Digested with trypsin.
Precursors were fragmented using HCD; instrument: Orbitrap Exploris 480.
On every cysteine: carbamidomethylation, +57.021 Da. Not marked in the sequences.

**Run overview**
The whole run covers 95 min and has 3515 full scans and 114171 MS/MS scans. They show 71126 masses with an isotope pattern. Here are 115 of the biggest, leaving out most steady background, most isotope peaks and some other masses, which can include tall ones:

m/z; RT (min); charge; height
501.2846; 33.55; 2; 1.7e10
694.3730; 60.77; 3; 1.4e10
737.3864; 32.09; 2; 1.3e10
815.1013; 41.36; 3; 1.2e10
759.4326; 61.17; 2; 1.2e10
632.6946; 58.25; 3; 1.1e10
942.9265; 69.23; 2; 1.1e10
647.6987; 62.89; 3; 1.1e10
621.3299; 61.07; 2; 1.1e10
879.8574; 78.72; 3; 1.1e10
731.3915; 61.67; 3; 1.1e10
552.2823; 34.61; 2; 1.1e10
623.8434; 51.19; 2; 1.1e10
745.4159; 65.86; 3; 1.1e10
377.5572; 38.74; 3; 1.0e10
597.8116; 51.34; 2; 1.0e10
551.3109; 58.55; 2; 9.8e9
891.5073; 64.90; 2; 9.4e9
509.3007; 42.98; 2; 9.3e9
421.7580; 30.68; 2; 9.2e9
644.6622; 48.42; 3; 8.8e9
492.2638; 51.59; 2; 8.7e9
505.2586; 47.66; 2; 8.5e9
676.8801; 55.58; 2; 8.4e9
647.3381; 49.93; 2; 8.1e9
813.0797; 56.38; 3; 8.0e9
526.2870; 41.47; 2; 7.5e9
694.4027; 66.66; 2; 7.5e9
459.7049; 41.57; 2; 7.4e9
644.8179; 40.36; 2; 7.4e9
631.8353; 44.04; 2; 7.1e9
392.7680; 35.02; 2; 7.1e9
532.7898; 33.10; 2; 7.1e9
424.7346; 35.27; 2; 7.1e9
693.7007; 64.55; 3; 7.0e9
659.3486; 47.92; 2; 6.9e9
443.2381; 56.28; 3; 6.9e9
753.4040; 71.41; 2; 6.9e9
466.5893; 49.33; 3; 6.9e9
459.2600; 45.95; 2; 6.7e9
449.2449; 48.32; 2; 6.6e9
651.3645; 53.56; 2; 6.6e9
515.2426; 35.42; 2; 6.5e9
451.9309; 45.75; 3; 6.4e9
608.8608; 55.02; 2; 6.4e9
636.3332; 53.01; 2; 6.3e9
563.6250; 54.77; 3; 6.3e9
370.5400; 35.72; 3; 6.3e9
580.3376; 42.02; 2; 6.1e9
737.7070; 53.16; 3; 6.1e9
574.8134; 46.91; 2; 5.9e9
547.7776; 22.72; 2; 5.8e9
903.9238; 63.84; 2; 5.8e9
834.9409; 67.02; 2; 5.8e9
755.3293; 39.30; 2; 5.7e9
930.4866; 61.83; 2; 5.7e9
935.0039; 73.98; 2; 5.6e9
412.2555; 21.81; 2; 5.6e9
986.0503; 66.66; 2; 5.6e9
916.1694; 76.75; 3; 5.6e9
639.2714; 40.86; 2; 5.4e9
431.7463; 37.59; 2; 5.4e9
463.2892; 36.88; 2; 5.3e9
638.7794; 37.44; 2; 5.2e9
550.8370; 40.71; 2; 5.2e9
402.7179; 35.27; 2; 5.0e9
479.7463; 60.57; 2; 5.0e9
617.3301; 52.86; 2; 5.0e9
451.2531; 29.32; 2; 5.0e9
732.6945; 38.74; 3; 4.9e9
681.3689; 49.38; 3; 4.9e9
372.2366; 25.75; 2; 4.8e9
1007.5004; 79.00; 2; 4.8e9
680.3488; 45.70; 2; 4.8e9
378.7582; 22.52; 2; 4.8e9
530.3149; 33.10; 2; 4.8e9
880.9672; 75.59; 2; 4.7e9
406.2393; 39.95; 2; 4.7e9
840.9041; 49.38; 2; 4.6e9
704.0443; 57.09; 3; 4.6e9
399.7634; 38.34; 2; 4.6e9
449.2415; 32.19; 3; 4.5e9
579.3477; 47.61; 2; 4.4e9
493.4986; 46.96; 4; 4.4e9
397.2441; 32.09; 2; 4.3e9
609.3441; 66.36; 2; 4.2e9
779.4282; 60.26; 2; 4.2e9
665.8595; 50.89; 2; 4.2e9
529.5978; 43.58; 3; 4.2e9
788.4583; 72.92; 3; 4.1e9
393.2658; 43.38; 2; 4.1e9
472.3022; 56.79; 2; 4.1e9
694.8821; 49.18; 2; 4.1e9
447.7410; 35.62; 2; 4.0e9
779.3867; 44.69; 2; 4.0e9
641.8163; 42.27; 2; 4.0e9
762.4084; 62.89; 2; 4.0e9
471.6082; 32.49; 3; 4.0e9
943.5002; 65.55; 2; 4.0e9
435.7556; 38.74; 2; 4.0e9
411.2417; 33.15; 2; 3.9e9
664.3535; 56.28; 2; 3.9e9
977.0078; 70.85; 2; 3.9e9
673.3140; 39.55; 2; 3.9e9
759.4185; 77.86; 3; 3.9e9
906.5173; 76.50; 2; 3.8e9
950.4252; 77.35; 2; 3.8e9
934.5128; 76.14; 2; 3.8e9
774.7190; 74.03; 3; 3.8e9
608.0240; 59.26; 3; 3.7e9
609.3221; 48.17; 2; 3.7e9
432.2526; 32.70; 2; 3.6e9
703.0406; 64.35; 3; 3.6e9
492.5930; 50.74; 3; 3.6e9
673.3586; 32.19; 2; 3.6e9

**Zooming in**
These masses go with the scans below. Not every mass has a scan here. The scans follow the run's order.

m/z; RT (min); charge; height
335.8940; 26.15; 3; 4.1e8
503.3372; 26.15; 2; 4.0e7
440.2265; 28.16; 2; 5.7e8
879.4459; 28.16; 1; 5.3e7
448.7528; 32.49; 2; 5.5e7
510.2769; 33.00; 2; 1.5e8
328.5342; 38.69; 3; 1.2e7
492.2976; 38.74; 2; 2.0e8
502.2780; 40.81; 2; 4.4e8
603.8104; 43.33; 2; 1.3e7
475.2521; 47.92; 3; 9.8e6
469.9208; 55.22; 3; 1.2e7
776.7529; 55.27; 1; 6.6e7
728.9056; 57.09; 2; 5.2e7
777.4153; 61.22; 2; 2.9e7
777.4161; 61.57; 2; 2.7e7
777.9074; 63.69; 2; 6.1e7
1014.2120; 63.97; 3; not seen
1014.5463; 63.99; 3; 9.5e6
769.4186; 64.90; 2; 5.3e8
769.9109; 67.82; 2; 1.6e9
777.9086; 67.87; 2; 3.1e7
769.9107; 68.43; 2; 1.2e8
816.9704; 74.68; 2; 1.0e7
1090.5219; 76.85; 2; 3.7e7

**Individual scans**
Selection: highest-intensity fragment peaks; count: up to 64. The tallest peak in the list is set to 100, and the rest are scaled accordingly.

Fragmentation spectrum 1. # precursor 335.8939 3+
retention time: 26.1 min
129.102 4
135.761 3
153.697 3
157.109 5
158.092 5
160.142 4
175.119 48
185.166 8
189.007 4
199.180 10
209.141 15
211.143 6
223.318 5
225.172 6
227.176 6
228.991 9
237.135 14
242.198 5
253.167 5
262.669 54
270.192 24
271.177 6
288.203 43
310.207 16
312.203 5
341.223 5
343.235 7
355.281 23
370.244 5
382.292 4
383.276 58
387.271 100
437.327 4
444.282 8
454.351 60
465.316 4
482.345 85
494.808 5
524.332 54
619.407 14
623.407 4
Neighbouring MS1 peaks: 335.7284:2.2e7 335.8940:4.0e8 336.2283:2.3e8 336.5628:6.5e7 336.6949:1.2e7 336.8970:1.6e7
Fragment ions:
* 175.119 = y1 +R
* 288.203 = y2 +L
* 387.271 = y3 +V
* 524.332 = y4 +H
* 262.669 = y4(2+)
* 312.203 = y5(2+) +V
* 270.192 = b2 +RL
* 383.276 = b3 +L
* 482.345 = b4 +V
* 619.407 = b5 +H
* 310.207 = b5(2+)
* 157.109 = y1-H2O
* 158.092 = y1-NH3
* 271.177 = y2-NH3
* 370.244 = y3-NH3
* 253.167 = b2-NH3
* 465.316 = b4-NH3
* 242.198 = a2
* 355.281 = a3
* 454.351 = a4
* 199.180 = int LL-CO
* 209.141 = int VH-CO
* 227.176 = int LL
* 237.135 = int VH
Rank 1: RLLVHVLR (99%)

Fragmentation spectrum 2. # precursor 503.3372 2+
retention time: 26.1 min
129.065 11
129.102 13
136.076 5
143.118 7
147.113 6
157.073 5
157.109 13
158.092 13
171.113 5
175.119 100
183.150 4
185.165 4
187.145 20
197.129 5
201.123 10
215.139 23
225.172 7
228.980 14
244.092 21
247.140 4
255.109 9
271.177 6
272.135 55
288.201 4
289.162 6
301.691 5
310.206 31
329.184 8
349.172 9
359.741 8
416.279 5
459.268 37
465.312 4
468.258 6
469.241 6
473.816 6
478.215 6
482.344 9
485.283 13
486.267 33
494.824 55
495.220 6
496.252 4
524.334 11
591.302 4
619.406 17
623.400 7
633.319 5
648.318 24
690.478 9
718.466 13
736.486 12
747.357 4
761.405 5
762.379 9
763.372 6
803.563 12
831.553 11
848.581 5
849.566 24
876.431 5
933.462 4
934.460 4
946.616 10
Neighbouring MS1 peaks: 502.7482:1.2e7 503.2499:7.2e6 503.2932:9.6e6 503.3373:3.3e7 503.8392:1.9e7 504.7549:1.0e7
Same neutral mass as scan 1, in a different charge state and at about the same time. Shared peaks include scan 1's b4, b5, b5(2+), y1, y2 and y4.
Fragment ions:
* 175.119 = y1 +R
* 288.201 = y2 +L
* 524.334 = y4 +HV
* 623.400 = y5 +V
* 736.486 = y6 +L
* 849.566 = y7 +L
* 482.344 = b4
* 619.406 = b5 +H
* 310.206 = b5(2+)
* 718.466 = b6 +V
* 359.741 = b6(2+)
* 831.553 = b7 +L
* 416.279 = b7(2+)
* 157.109 = y1-H2O
* 158.092 = y1-NH3
* 271.177 = y2-NH3
* 465.312 = b4-NH3
* 301.691 = b5-NH3(2+)
* 690.478 = a6
* 803.563 = a7
* 494.824 = prec-NH3(2+)
Rank 1: RLLVHVLR (99%)

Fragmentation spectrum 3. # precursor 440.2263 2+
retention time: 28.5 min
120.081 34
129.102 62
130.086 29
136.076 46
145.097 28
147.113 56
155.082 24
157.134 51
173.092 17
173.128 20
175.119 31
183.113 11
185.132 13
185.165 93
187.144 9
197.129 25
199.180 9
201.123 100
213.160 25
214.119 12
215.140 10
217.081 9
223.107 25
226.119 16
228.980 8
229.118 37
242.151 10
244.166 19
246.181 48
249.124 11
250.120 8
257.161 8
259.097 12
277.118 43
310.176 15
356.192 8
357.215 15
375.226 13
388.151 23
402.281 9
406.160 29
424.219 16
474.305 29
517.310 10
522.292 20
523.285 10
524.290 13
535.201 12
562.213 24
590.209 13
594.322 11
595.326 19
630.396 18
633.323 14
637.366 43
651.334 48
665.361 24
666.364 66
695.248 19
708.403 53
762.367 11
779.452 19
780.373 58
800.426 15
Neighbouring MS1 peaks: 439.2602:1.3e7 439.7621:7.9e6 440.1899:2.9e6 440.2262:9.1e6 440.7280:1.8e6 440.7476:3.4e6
Fragment ions:
* 147.113 = y1 +K
* 246.181 = y2 +V
* 375.226 = y3 +E
* 522.292 = y4 +F
* 651.334 = y5 +E
* 780.373 = y6 +E
* 229.118 = b2 +VE
* 129.102 = y1-H2O
* 130.086 = y1-NH3
* 357.215 = y3-H2O
* 633.323 = y5-H2O
* 762.367 = y6-H2O
* 201.123 = a2
* 388.151 = int EEF-H2O
* 406.160 = int EEF
* 535.201 = int EEFE
* 120.081 = immonium F
Rank 1: VEEFEVK (95%)
Apparently also in the isolation window: VLAAVNYK [z=2] - b2 213.160, y2 310.176, y3 424.219, y4 523.285, y5 594.322, y6 665.361

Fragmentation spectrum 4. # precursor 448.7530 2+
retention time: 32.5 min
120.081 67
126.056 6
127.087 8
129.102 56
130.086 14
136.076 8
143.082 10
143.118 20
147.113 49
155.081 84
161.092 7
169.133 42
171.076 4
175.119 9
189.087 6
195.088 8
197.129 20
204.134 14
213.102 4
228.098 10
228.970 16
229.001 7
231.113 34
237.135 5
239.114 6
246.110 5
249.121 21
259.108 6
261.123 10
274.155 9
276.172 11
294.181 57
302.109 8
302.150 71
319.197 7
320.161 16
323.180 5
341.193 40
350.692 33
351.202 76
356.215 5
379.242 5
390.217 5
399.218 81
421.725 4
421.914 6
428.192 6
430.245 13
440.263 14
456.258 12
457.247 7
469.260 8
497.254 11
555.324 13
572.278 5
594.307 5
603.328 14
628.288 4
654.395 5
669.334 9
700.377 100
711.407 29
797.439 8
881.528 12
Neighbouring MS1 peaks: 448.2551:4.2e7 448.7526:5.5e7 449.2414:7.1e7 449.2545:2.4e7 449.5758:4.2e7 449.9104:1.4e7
Fragment ions:
* 147.113 = y1 +K
* 204.134 = y2 +G
* 341.193 = y3 +H
* 440.263 = y4 +V
* 603.328 = y5 +Y
* 700.377 = y6 +P
* 350.692 = y6(2+)
* 399.218 = y7(2+) +P
* 197.129 = b2 +VP
* 294.181 = b3 +P
* 457.247 = b4 +Y
* 129.102 = y1-H2O
* 130.086 = y1-NH3
* 323.180 = y3-H2O
* 276.172 = b3-H2O
* 169.133 = a2
* 195.088 = int HG
* 237.135 = int VH
* 261.123 = int PY
* 497.254 = int PYVH
* 594.307 = int PPYVH
* 136.076 = immonium Y
Rank 1: VPPYVHGK (99%)

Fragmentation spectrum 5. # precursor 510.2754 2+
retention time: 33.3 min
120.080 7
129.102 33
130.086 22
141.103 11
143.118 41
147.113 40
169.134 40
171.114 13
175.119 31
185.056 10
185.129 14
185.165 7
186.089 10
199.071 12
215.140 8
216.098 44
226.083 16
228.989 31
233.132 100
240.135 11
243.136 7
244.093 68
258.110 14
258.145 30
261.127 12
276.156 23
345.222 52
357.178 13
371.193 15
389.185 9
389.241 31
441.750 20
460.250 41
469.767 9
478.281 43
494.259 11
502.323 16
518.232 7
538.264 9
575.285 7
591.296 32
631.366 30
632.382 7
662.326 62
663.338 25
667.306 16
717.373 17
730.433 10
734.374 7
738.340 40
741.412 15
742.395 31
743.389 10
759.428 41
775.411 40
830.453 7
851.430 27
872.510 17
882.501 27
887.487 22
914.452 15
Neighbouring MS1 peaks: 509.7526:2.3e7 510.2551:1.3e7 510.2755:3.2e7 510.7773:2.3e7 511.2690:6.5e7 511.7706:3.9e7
Fragment ions:
* 147.113 = y1 +K
* 276.156 = y2 +E
* 389.241 = y3 +L
* 502.323 = y4 +I
* 631.366 = y5 +E
* 759.428 = y6 +Q
* 872.510 = y7 +L
* 261.127 = b2 +M[+15.9949]L
* 389.185 = b3 +Q
* 518.232 = b4 +E
* 129.102 = y1-H2O
* 130.086 = y1-NH3
* 258.145 = y2-H2O
* 741.412 = y6-H2O
* 742.395 = y6-NH3
* 233.132 = a2
* 371.193 = int LQE
Rank 1: M[+15.9949]LQEILEK (99%)

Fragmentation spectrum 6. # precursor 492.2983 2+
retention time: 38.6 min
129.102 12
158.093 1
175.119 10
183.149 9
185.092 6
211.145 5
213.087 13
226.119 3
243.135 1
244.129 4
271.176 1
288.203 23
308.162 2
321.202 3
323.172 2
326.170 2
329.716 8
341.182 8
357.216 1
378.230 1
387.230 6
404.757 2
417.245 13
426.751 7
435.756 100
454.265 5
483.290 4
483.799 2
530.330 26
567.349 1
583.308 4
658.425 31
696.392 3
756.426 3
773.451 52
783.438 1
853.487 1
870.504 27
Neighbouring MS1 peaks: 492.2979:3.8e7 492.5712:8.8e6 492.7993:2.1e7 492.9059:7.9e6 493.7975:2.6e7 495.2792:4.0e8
Fragment ions:
* 175.119 = y1 +R
* 288.203 = y2 +I
* 417.245 = y3 +E
* 530.330 = y4 +I
* 658.425 = y5 +K
* 329.716 = y5(2+)
* 773.451 = y6 +D
* 387.230 = y6(2+)
* 870.504 = y7 +P
* 435.756 = y7(2+)
* 211.145 = b2 +LP
* 326.170 = b3 +D
* 454.265 = b4 +K
* 567.349 = b5 +I
* 696.392 = b6 +E
* 158.093 = y1-NH3
* 271.176 = y2-NH3
* 321.202 = y5-NH3(2+)
* 756.426 = y6-NH3
* 426.751 = y7-H2O(2+)
* 308.162 = b3-H2O
* 183.149 = a2
* 483.290 = prec-H2O(2+)
* 185.092 = int PD-CO
* 213.087 = int PD
* 243.135 = int IE
* 244.129 = int DK
* 341.182 = int PDK
* 357.216 = int DKI
* 583.308 = int PDKIE
Rank 1: LPDKIEIR (99%)

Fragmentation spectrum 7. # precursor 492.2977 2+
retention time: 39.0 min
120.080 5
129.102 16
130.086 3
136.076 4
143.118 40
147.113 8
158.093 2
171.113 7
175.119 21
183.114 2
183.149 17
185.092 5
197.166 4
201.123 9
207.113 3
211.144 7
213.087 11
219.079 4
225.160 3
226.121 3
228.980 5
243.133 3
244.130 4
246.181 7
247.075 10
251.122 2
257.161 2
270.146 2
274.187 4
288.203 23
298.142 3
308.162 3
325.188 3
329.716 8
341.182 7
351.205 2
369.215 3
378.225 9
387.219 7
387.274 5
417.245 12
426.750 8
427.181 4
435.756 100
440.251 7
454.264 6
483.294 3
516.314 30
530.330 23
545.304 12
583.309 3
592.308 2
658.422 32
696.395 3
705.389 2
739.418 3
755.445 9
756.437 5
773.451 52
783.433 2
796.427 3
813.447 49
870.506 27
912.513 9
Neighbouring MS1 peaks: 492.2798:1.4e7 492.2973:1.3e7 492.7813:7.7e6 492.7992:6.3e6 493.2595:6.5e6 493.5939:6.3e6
The same precursor as scan 6 and at about the same time. The peaks in common include that scan's y2, y3, y4, y5, y5(2+), y6, y7 and y7(2+).
Fragment ions:
* 175.119 = y1 +R
* 288.203 = y2 +I
* 417.245 = y3 +E
* 530.330 = y4 +I
* 658.422 = y5 +K
* 329.716 = y5(2+)
* 773.451 = y6 +D
* 870.506 = y7 +P
* 435.756 = y7(2+)
* 211.144 = b2 +LP
* 454.264 = b4 +DK
* 696.395 = b6 +IE
* 158.093 = y1-NH3
* 755.445 = y6-H2O
* 378.225 = y6-H2O(2+)
* 426.750 = y7-H2O(2+)
* 308.162 = b3-H2O
* 183.149 = a2
* 483.294 = prec-H2O(2+)
* 185.092 = int PD-CO
* 213.087 = int PD
* 243.133 = int IE
* 244.130 = int DK
* 341.182 = int PDK
* 583.309 = int PDKIE
Rank 1: LPDKIEIR (99%)

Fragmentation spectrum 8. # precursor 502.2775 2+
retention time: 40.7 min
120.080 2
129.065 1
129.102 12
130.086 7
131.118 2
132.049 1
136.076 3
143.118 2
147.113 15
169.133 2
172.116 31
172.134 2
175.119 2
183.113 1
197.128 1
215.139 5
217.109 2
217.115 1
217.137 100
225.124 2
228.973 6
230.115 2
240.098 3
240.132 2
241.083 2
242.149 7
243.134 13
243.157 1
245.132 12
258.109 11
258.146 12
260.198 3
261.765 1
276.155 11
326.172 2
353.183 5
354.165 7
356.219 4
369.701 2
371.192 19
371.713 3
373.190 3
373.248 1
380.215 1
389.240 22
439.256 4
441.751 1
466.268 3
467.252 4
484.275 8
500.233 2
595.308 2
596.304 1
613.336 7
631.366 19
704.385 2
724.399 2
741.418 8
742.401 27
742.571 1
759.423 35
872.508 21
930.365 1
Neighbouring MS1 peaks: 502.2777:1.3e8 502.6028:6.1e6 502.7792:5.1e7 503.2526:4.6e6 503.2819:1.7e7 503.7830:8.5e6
Compared with scan 5, this peptide measures about 16.00 Da lighter. Recurring here: that scan's y1, y2, y3, y5, y6 and y7. Moved by the same mass: scan 5's b2 to 245.132, b3 to 373.190.
Fragment ions:
* 147.113 = y1 +K
* 276.155 = y2 +E
* 389.240 = y3 +L
* 631.366 = y5 +EI
* 759.423 = y6 +Q
* 380.215 = y6(2+)
* 872.508 = y7 +L
* 245.132 = b2 +ML
* 373.190 = b3 +Q
* 129.102 = y1-H2O
* 130.086 = y1-NH3
* 258.146 = y2-H2O
* 741.418 = y6-H2O
* 742.401 = y6-NH3
* 217.137 = a2
* 215.139 = int EI-CO
* 225.124 = int EI-H2O
* 230.115 = int QE-CO
* 240.098 = int QE-H2O
* 242.149 = int LQ
* 243.134 = int EI
* 258.109 = int QE
* 353.183 = int LQE-H2O
* 356.219 = int EIL
* 371.192 = int LQE
* 484.275 = int LQEI
Rank 1: MLQEILEK (99%)

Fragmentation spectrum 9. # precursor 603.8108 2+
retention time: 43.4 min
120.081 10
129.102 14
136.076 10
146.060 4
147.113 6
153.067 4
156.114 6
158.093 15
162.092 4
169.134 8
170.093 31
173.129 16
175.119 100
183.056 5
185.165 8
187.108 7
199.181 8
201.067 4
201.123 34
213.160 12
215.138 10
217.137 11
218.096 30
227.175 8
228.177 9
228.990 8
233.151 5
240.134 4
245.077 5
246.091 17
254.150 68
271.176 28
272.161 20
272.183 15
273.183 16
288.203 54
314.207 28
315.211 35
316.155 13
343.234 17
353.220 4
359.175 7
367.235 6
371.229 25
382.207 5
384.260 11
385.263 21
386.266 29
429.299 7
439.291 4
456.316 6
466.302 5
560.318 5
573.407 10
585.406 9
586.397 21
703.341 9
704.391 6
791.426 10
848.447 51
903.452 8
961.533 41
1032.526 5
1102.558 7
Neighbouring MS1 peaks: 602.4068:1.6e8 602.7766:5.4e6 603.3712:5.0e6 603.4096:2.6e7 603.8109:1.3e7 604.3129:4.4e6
Fragment ions:
* 175.119 = y1 +R
* 704.391 = y6
* 791.426 = y7 +S
* 848.447 = y8 +G
* 961.533 = y9 +I
* 246.091 = b2 +NM
* 359.175 = b3 +I
* 703.341 = b7
* 903.452 = b9 +SI
* 158.093 = y1-NH3
* 218.096 = a2
Rank 1: NMIGSVTSIER (99%)

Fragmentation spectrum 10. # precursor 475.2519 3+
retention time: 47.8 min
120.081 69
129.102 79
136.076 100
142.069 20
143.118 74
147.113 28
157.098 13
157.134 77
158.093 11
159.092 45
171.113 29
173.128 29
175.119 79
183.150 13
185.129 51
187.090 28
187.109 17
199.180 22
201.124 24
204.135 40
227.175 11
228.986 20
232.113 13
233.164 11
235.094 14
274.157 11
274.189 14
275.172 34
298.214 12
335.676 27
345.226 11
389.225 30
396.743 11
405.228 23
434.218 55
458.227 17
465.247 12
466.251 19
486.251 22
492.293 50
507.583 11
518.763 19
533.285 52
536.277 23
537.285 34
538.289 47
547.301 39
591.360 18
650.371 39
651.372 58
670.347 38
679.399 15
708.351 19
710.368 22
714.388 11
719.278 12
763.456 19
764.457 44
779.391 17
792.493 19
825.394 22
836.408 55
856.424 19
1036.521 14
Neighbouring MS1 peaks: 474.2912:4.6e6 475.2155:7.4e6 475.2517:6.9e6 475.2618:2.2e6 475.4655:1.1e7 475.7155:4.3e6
Fragment ions:
* 175.119 = y1 +R
* 274.189 = y2 +V
* 434.218 = y3 +C
* 547.301 = y4 +L
* 274.157 = y4(2+)
* 710.368 = y5 +Y
* 825.394 = y6 +D
* 389.225 = b3 +M[+15.9949]KI
* 714.388 = b6 +PLD
* 158.093 = y1-NH3
* 136.076 = immonium Y
Rank 1: M[+15.9949]KIPLDYLCVR (99%)

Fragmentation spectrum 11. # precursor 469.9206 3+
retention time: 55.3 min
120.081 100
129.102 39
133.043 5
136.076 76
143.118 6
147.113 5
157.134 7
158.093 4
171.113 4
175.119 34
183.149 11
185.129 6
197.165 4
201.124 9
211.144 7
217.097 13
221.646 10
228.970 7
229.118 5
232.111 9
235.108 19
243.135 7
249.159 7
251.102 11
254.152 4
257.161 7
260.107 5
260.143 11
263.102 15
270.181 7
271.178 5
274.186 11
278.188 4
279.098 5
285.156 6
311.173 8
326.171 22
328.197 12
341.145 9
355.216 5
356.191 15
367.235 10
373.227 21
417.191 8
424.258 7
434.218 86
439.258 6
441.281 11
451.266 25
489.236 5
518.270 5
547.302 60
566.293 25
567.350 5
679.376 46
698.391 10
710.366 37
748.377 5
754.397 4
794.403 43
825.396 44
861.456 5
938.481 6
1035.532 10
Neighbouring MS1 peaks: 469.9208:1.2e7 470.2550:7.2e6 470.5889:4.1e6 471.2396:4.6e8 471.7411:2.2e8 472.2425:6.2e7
Relative to scan 10, the neutral mass is about 15.99 Da lighter. The peaks in common include that scan's y1, y2, y3, y4, y5 and y6. Moved by the same mass: scan 10's b3 to 373.227, b6 to 698.391.
Fragment ions:
* 175.119 = y1 +R
* 274.186 = y2 +V
* 434.218 = y3 +C
* 547.302 = y4 +L
* 710.366 = y5 +Y
* 825.396 = y6 +D
* 938.481 = y7 +L
* 1035.532 = y8 +P
* 518.270 = y8(2+)
* 260.143 = b2 +MK
* 373.227 = b3 +I
* 698.391 = b6 +PLD
* 861.456 = b7 +Y
* 158.093 = y1-NH3
* 257.161 = y2-NH3
* 417.191 = y3-NH3
* 566.293 = y9-NH3(2+)
* 355.216 = b3-H2O
* 183.149 = int IP-CO
* 201.124 = int LD-CO
* 211.144 = int IP
* 229.118 = int LD
* 232.111 = int CV-CO
* 251.102 = int DY-CO
* 260.107 = int CV
* 279.098 = int DY
* 326.171 = int PLD
* 439.258 = int IPLD
* 489.236 = int PLDY
* 133.043 = immonium C(cam)
* 136.076 = immonium Y
Rank 1: MKIPLDYLCVR (99%)

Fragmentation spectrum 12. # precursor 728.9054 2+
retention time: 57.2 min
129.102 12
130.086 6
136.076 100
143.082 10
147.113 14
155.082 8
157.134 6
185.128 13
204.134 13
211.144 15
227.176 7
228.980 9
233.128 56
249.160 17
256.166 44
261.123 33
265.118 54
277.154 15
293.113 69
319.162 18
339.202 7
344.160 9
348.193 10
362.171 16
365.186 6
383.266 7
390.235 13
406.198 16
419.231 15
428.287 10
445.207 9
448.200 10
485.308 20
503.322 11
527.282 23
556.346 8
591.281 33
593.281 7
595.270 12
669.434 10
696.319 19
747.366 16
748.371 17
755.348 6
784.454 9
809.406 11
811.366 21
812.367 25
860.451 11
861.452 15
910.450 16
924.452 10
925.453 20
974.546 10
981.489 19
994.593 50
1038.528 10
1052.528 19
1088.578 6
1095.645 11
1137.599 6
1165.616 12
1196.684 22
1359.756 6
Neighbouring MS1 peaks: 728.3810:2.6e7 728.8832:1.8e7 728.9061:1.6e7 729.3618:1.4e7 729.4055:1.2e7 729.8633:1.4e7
Fragment ions:
* 147.113 = y1 +K
* 428.287 = y4 +PAL
* 485.308 = y5 +G
* 556.346 = y6 +A
* 669.434 = y7 +L
* 784.454 = y8 +D
* 994.593 = y10 +PI
* 1095.645 = y11 +T
* 1196.684 = y12 +T
* 1359.756 = y13 +Y
* 261.123 = b2 +PY
* 362.171 = b3 +T
* 129.102 = y1-H2O
* 130.086 = y1-NH3
* 344.160 = b3-H2O
* 445.207 = b4-H2O
* 233.128 = a2
* 339.202 = int LAGP
* 136.076 = immonium Y
Rank 1: PYTTPIDLAGPALK (99%)

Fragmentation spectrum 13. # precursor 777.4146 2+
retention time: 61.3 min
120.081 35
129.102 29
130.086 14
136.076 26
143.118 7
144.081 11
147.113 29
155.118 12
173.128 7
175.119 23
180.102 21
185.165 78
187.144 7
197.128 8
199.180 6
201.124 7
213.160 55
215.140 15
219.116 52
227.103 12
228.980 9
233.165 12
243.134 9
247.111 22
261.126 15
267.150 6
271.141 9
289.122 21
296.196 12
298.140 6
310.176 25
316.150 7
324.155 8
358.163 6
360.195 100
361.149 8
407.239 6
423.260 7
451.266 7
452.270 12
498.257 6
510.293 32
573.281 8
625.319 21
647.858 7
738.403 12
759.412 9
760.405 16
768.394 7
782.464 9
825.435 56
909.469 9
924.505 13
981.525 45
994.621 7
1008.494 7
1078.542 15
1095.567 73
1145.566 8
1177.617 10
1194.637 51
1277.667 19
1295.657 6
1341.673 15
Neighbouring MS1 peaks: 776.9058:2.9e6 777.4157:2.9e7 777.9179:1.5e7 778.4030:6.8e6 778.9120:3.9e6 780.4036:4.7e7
Fragment ions:
* 147.113 = y1 +K
* 310.176 = y2 +Y
* 423.260 = y3 +L
* 510.293 = y4 +S
* 625.319 = y5 +D
* 738.403 = y6 +L
* 825.435 = y7 +S
* 924.505 = y8 +V
* 981.525 = y9 +G
* 1095.567 = y10 +N
* 1194.637 = y11 +V
* 1341.673 = y12 +M[+15.9949]
* 213.160 = b2 +VI
* 360.195 = b3 +M[+15.9949]
* 129.102 = y1-H2O
* 130.086 = y1-NH3
* 1078.542 = y10-NH3
* 1177.617 = y11-NH3
* 1277.667 = y12-CH4SO
* 296.196 = b3-CH4SO
* 185.165 = a2
* 173.128 = int SL-CO
* 201.124 = int SL
* 219.116 = int M[+15.9949]V-CO
* 247.111 = int M[+15.9949]V
* 261.126 = int IM[+15.9949]
* 271.141 = int VNG
* 298.140 = int SLD-H2O
* 316.150 = int SLD
* 136.076 = immonium Y
Rank 1: VIM[+15.9949]VNGVSLDSLYK (99%)

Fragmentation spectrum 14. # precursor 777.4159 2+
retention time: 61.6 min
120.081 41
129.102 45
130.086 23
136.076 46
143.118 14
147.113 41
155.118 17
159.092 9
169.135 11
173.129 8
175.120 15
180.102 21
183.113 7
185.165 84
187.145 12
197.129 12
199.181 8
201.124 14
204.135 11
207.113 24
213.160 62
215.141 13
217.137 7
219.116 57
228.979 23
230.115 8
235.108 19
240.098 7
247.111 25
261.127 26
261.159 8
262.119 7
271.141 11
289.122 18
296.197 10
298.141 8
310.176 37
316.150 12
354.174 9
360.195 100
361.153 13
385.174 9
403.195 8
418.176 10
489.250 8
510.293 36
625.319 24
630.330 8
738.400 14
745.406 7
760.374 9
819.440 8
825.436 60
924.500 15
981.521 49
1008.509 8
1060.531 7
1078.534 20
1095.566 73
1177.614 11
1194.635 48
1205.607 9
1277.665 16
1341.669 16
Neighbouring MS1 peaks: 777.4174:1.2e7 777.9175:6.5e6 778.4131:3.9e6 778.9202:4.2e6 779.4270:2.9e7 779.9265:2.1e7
Same precursor as scan 13 and at about the same time. Recurring here: scan 13's y5, y6, y7, y8, y9, y10, y11 and y12.
Fragment ions:
* 147.113 = y1 +K
* 310.176 = y2 +Y
* 510.293 = y4 +SL
* 625.319 = y5 +D
* 738.400 = y6 +L
* 825.436 = y7 +S
* 924.500 = y8 +V
* 981.521 = y9 +G
* 1095.566 = y10 +N
* 1194.635 = y11 +V
* 1341.669 = y12 +M[+15.9949]
* 213.160 = b2 +VI
* 360.195 = b3 +M[+15.9949]
* 630.330 = b6 +VNG
* 129.102 = y1-H2O
* 130.086 = y1-NH3
* 1078.534 = y10-NH3
* 1177.614 = y11-NH3
* 1277.665 = y12-CH4SO
* 296.197 = b3-CH4SO
* 185.165 = a2
* 173.129 = int SL-CO
* 183.113 = int SL-H2O
* 201.124 = int SL
* 219.116 = int M[+15.9949]V-CO
* 247.111 = int M[+15.9949]V
* 261.127 = int IM[+15.9949]
* 271.141 = int VNG
* 298.141 = int SLD-H2O
* 316.150 = int SLD
* 361.153 = int M[+15.9949]VN
* 418.176 = int M[+15.9949]VNG
* 136.076 = immonium Y
Rank 1: VIM[+15.9949]VNGVSLDSLYK (99%)

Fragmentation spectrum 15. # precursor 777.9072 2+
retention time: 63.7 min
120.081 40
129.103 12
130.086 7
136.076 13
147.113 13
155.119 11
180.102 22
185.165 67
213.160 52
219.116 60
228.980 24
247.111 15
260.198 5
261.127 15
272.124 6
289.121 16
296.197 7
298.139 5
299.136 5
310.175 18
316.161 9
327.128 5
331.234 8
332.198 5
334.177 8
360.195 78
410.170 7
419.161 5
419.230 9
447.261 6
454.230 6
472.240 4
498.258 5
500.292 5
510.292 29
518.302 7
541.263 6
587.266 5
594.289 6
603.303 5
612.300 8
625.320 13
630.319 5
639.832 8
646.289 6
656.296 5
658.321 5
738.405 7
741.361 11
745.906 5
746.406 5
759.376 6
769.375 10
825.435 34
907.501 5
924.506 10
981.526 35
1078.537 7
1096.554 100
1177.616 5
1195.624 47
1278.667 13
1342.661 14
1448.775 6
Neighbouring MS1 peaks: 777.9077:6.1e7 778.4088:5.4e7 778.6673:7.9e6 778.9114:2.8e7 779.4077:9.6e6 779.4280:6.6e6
Against scan 14, the neutral mass is about 0.98 Da heavier. The peaks in common include scan 14's y1, y2, y4, y5, y6, y7, y8 and y9. Moved by the same mass: scan 14's y10 to 1096.554, y11 to 1195.624, y12 to 1342.661.
Fragment ions:
* 147.113 = y1 +K
* 310.175 = y2 +Y
* 510.292 = y4 +SL
* 625.320 = y5 +D
* 738.405 = y6 +L
* 825.435 = y7 +S
* 924.506 = y8 +V
* 981.526 = y9 +G
* 1096.554 = y10 +N[+0.9840]
* 1195.624 = y11 +V
* 1342.661 = y12 +M[+15.9949]
* 213.160 = b2 +VI
* 360.195 = b3 +M[+15.9949]
* 129.103 = y1-H2O
* 130.086 = y1-NH3
* 1078.537 = y10-H2O
* 1177.616 = y11-H2O
* 1278.667 = y12-CH4SO
* 296.197 = b3-CH4SO
* 185.165 = a2
* 332.198 = a3
* 745.906 = prec-CH4SO(2+)
* 219.116 = int M[+15.9949]V-CO
* 247.111 = int M[+15.9949]V
* 261.127 = int IM[+15.9949]
* 272.124 = int VN[+0.9840]G
* 419.161 = int M[+15.9949]VN[+0.9840]G
* 136.076 = immonium Y
* 746.406 = prec-CH4SO(2+) M+1
Rank 1: VIM[+15.9949]VN[+0.9840]GVSLDSLYK (99%)

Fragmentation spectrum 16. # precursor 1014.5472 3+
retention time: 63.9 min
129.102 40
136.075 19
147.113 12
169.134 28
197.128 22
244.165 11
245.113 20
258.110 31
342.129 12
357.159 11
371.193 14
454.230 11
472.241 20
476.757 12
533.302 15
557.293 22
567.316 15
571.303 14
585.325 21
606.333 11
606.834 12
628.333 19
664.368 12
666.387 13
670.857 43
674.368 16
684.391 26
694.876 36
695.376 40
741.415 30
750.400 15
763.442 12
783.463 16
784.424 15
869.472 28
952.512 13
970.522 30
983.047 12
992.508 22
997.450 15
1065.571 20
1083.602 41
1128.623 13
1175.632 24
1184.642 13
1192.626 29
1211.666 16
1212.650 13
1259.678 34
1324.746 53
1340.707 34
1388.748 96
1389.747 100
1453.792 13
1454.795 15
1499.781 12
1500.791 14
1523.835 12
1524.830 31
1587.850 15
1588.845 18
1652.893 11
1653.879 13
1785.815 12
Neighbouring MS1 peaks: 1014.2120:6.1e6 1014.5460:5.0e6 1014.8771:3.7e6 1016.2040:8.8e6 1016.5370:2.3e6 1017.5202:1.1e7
Fragment ions:
* 147.113 = y1 +K
* 557.293 = b5
* 628.333 = b6 +A
* 741.415 = b7 +L
* 869.472 = b8 +Q
* 970.522 = b9 +T
* 1083.602 = b10 +I
* 1211.666 = b11 +Q
* 606.333 = b11(2+)
* 1340.707 = b12 +E
* 670.857 = b12(2+)
* 1453.792 = b13 +I
* 1524.830 = b14 +A
* 1652.893 = b15 +Q
* 129.102 = y1-H2O
* 952.512 = b9-H2O
* 476.757 = b9-H2O(2+)
* 533.302 = b10-H2O(2+)
* 371.193 = int IQE
* 472.241 = int TIQE
* 606.834 = b11(2+) M+1
* 1454.795 = b13 M+1
Rank 1: KAEEVALQTIQEIAQPISIN[+0.9840]DVELMKK isolated at M+2 (80%)

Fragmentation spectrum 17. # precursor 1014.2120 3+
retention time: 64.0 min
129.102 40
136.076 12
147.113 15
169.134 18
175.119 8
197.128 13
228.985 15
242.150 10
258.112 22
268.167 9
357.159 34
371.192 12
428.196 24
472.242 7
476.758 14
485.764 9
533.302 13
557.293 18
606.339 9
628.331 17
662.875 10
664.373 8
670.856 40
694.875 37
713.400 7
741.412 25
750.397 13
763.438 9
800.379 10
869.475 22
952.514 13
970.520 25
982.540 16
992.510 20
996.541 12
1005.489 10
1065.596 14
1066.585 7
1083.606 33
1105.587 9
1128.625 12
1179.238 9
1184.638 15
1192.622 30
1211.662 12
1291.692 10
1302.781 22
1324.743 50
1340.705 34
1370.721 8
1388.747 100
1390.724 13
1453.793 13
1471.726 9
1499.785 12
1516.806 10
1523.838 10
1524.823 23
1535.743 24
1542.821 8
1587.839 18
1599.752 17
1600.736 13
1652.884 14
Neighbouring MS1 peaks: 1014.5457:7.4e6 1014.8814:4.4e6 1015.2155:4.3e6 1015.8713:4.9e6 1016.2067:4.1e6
Fragment ions:
* 147.113 = y1 +K
* 557.293 = b5
* 628.331 = b6 +A
* 741.412 = b7 +L
* 869.475 = b8 +Q
* 970.520 = b9 +T
* 485.764 = b9(2+)
* 1083.606 = b10 +I
* 1211.662 = b11 +Q
* 606.339 = b11(2+)
* 1340.705 = b12 +E
* 670.856 = b12(2+)
* 1453.793 = b13 +I
* 1524.823 = b14 +A
* 1652.884 = b15 +Q
* 129.102 = y1-H2O
* 1370.721 = y12-NH3
* 952.514 = b9-H2O
* 476.758 = b9-H2O(2+)
* 1065.596 = b10-H2O
* 1066.585 = b10-NH3
* 533.302 = b10-H2O(2+)
* 371.192 = int IQE
* 472.242 = int TIQE
Rank 1: KAEEVALQTIQEIAQPISIN[+0.9840]DVELMKK isolated at M+1 (90%)

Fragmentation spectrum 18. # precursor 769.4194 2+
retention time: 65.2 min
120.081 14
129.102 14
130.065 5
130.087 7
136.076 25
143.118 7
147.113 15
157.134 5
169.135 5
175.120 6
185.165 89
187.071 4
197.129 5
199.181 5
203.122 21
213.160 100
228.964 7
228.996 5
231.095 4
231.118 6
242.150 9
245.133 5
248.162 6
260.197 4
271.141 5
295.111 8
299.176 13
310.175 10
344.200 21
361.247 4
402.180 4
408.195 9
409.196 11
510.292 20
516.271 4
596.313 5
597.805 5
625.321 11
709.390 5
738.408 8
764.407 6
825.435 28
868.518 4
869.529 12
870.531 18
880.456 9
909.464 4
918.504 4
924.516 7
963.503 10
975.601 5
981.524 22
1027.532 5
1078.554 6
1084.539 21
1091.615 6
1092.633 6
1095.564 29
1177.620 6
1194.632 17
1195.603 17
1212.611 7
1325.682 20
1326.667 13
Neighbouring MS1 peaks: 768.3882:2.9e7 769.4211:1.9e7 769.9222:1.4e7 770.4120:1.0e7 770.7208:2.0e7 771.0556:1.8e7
Relative to scan 13, the neutral mass is about 15.99 Da lighter. Shared peaks include scan 13's y4, y5, y6, y7, y8, y9, y10 and y11. Moved by the same mass: scan 13's b3 to 344.200, y12 to 1325.682.
Fragment ions:
* 147.113 = y1 +K
* 310.175 = y2 +Y
* 510.292 = y4 +SL
* 625.321 = y5 +D
* 738.408 = y6 +L
* 825.435 = y7 +S
* 924.516 = y8 +V
* 981.524 = y9 +G
* 1095.564 = y10 +N
* 1194.632 = y11 +V
* 1325.682 = y12 +M
* 213.160 = b2 +VI
* 344.200 = b3 +M
* 129.102 = y1-H2O
* 130.087 = y1-NH3
* 963.503 = y9-H2O
* 1078.554 = y10-NH3
* 1177.620 = y11-NH3
* 596.313 = b6-H2O
* 185.165 = a2
* 203.122 = int MV-CO
* 231.118 = int MV
* 245.133 = int IM
* 271.141 = int VNG
* 402.180 = int MVNG
* 136.076 = immonium Y
Rank 1: VIMVNGVSLDSLYK (99%)

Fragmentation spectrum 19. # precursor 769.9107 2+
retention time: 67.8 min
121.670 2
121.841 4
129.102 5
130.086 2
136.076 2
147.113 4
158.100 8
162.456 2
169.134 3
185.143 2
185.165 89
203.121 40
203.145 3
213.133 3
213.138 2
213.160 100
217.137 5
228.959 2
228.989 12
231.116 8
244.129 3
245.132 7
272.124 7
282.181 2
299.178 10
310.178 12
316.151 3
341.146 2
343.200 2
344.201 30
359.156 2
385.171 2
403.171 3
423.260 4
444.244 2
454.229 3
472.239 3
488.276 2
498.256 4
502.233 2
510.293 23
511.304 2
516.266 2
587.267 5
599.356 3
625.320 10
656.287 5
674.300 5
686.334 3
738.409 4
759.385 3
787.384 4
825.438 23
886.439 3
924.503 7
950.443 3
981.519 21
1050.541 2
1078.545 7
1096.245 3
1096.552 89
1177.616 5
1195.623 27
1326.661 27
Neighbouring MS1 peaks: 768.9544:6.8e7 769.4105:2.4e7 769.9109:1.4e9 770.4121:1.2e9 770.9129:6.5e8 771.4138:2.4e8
Relative to scan 18, the neutral mass is about 0.98 Da heavier. Shared peaks include scan 18's y1, y2, y4, y5, y6, y7, y8 and y9. Moved by the same mass: scan 18's y10 to 1096.552, y11 to 1195.623, y12 to 1326.661.
Fragment ions:
* 147.113 = y1 +K
* 310.178 = y2 +Y
* 423.260 = y3 +L
* 510.293 = y4 +S
* 625.320 = y5 +D
* 738.409 = y6 +L
* 825.438 = y7 +S
* 924.503 = y8 +V
* 981.519 = y9 +G
* 1096.552 = y10 +N[+0.9840]
* 1195.623 = y11 +V
* 1326.661 = y12 +M
* 213.160 = b2 +VI
* 344.201 = b3 +M
* 129.102 = y1-H2O
* 130.086 = y1-NH3
* 1078.545 = y10-H2O
* 1177.616 = y11-H2O
* 185.165 = a2
* 203.121 = int MV-CO
* 217.137 = int IM-CO
* 231.116 = int MV
* 244.129 = int GVS
* 245.132 = int IM
* 272.124 = int VN[+0.9840]G
* 316.151 = int SLD
* 359.156 = int N[+0.9840]GVS
* 136.076 = immonium Y
Rank 1: VIMVN[+0.9840]GVSLDSLYK (99%)

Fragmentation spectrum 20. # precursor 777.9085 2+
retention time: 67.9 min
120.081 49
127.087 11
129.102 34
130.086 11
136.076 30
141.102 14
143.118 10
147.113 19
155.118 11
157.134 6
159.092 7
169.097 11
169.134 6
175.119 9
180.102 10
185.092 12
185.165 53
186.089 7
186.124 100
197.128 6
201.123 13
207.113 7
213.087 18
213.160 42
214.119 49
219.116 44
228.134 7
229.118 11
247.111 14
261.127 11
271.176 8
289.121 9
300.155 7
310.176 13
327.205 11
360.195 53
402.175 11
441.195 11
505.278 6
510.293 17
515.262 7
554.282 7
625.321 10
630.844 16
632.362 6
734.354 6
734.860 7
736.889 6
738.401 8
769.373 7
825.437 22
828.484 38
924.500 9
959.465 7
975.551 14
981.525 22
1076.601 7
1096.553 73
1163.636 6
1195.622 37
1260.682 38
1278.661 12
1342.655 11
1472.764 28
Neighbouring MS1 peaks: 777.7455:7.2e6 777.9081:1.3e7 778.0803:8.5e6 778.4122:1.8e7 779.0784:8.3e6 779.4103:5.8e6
Same precursor as scan 15, but 4 min later. The peaks in common include scan 15's y5, y6, y7, y8, y9, y10, y11 and y12.
Fragment ions:
* 147.113 = y1 +K
* 310.176 = y2 +Y
* 510.293 = y4 +SL
* 625.321 = y5 +D
* 738.401 = y6 +L
* 825.437 = y7 +S
* 924.500 = y8 +V
* 981.525 = y9 +G
* 1096.553 = y10 +N[+0.9840]
* 1195.622 = y11 +V
* 1342.655 = y12 +M[+15.9949]
* 213.160 = b2 +VI
* 360.195 = b3 +M[+15.9949]
* 129.102 = y1-H2O
* 130.086 = y1-NH3
* 1278.661 = y12-CH4SO
* 185.165 = a2
* 136.076 = immonium Y
Rank 1: VIM[+15.9949]VN[+0.9840]GVSLDSLYK (99%)

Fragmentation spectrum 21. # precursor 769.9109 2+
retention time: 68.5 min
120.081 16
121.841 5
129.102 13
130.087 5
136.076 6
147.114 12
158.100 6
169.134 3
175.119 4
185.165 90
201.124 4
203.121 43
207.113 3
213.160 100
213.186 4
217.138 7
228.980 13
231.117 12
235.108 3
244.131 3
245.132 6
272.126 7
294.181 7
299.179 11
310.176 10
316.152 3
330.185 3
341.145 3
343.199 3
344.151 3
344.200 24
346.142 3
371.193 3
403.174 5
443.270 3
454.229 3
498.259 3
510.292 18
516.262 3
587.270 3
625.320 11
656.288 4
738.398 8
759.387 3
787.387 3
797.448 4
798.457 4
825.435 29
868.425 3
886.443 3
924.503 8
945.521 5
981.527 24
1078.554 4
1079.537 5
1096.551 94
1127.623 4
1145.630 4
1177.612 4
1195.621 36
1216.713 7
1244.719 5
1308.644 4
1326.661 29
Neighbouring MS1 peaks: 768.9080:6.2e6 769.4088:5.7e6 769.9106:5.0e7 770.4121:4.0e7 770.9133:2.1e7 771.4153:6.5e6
Same precursor as scan 19. Shared peaks include scan 19's y5, y6, y7, y8, y9, y10, y11 and y12.
Fragment ions:
* 147.114 = y1 +K
* 310.176 = y2 +Y
* 510.292 = y4 +SL
* 625.320 = y5 +D
* 738.398 = y6 +L
* 825.435 = y7 +S
* 924.503 = y8 +V
* 981.527 = y9 +G
* 1096.551 = y10 +N[+0.9840]
* 1195.621 = y11 +V
* 1326.661 = y12 +M
* 213.160 = b2 +VI
* 344.200 = b3 +M
* 443.270 = b4 +V
* 129.102 = y1-H2O
* 130.087 = y1-NH3
* 1177.612 = y11-H2O
* 1308.644 = y12-H2O
* 185.165 = a2
* 201.124 = int SL
* 203.121 = int MV-CO
* 217.138 = int IM-CO
* 231.117 = int MV
* 244.131 = int GVS
* 245.132 = int IM
* 272.126 = int VN[+0.9840]G
* 316.152 = int SLD
* 346.142 = int MVN[+0.9840]
* 371.193 = int VN[+0.9840]GV
* 136.076 = immonium Y
Rank 1: VIMVN[+0.9840]GVSLDSLYK (99%)

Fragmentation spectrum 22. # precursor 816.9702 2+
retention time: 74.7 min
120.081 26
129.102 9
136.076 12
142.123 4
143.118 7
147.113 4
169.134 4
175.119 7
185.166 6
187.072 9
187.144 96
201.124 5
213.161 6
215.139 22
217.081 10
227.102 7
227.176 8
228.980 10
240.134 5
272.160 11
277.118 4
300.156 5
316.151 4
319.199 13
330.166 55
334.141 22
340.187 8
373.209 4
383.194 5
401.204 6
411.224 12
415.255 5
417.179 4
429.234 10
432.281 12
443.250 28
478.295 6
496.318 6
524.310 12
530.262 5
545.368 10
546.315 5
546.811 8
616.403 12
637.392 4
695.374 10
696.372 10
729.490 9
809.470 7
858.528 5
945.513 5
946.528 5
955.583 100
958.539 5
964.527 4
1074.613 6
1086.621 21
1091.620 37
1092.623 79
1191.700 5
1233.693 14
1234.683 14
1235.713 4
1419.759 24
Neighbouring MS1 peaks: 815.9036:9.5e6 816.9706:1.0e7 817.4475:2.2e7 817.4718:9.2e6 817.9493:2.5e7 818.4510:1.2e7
Fragment ions:
* 147.113 = y1 +K
* 1091.620 = y10
* 546.315 = y10(2+)
* 217.081 = b2 +TD
* 330.166 = b3 +I
* 443.250 = b4 +L
* 129.102 = y1-H2O
* 524.310 = b5-H2O
* 415.255 = a4
Rank 1: TDILVPAALENVIHK (80%)

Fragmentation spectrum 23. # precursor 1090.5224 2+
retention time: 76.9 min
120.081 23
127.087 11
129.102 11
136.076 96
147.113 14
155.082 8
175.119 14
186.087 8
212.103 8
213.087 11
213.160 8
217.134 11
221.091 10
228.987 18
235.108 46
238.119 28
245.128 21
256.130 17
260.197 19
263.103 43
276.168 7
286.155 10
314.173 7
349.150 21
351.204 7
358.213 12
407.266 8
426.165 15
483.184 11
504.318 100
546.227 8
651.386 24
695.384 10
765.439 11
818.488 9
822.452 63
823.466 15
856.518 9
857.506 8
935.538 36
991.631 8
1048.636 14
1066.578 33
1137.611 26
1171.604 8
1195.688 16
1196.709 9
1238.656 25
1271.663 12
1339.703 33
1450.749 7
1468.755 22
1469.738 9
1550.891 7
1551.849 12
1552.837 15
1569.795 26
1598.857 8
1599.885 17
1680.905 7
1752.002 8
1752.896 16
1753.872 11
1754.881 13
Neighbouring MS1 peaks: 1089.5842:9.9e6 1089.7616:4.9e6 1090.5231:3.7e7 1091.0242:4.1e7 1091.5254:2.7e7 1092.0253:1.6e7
Fragment ions: no ion series assigned
Rank 1: no confident match

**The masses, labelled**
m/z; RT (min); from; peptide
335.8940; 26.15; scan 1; RLLVHVLR
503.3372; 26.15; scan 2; RLLVHVLR
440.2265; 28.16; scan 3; VEEFEVK
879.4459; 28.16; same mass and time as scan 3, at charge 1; VEEFEVK
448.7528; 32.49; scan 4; VPPYVHGK
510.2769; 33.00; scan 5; M[+15.9949]LQEILEK
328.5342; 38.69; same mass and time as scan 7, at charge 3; LPDKIEIR
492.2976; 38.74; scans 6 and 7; LPDKIEIR
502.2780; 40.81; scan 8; MLQEILEK
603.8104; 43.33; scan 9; NMIGSVTSIER
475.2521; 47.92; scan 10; M[+15.9949]KIPLDYLCVR
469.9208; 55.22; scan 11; MKIPLDYLCVR
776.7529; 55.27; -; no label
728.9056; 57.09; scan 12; PYTTPIDLAGPALK
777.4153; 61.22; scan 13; VIM[+15.9949]VNGVSLDSLYK
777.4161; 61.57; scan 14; VIM[+15.9949]VNGVSLDSLYK
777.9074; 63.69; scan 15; VIM[+15.9949]VN[+0.9840]GVSLDSLYK
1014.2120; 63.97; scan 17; KAEEVALQTIQEIAQPISIN[+0.9840]DVELMKK isolated at M+1
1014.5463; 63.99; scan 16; KAEEVALQTIQEIAQPISIN[+0.9840]DVELMKK isolated at M+2 (uncertain)
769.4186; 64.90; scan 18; VIMVNGVSLDSLYK
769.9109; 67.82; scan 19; VIMVN[+0.9840]GVSLDSLYK
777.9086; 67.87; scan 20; VIM[+15.9949]VN[+0.9840]GVSLDSLYK
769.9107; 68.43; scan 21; VIMVN[+0.9840]GVSLDSLYK
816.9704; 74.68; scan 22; TDILVPAALENVIHK (uncertain)
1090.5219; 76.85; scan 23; no label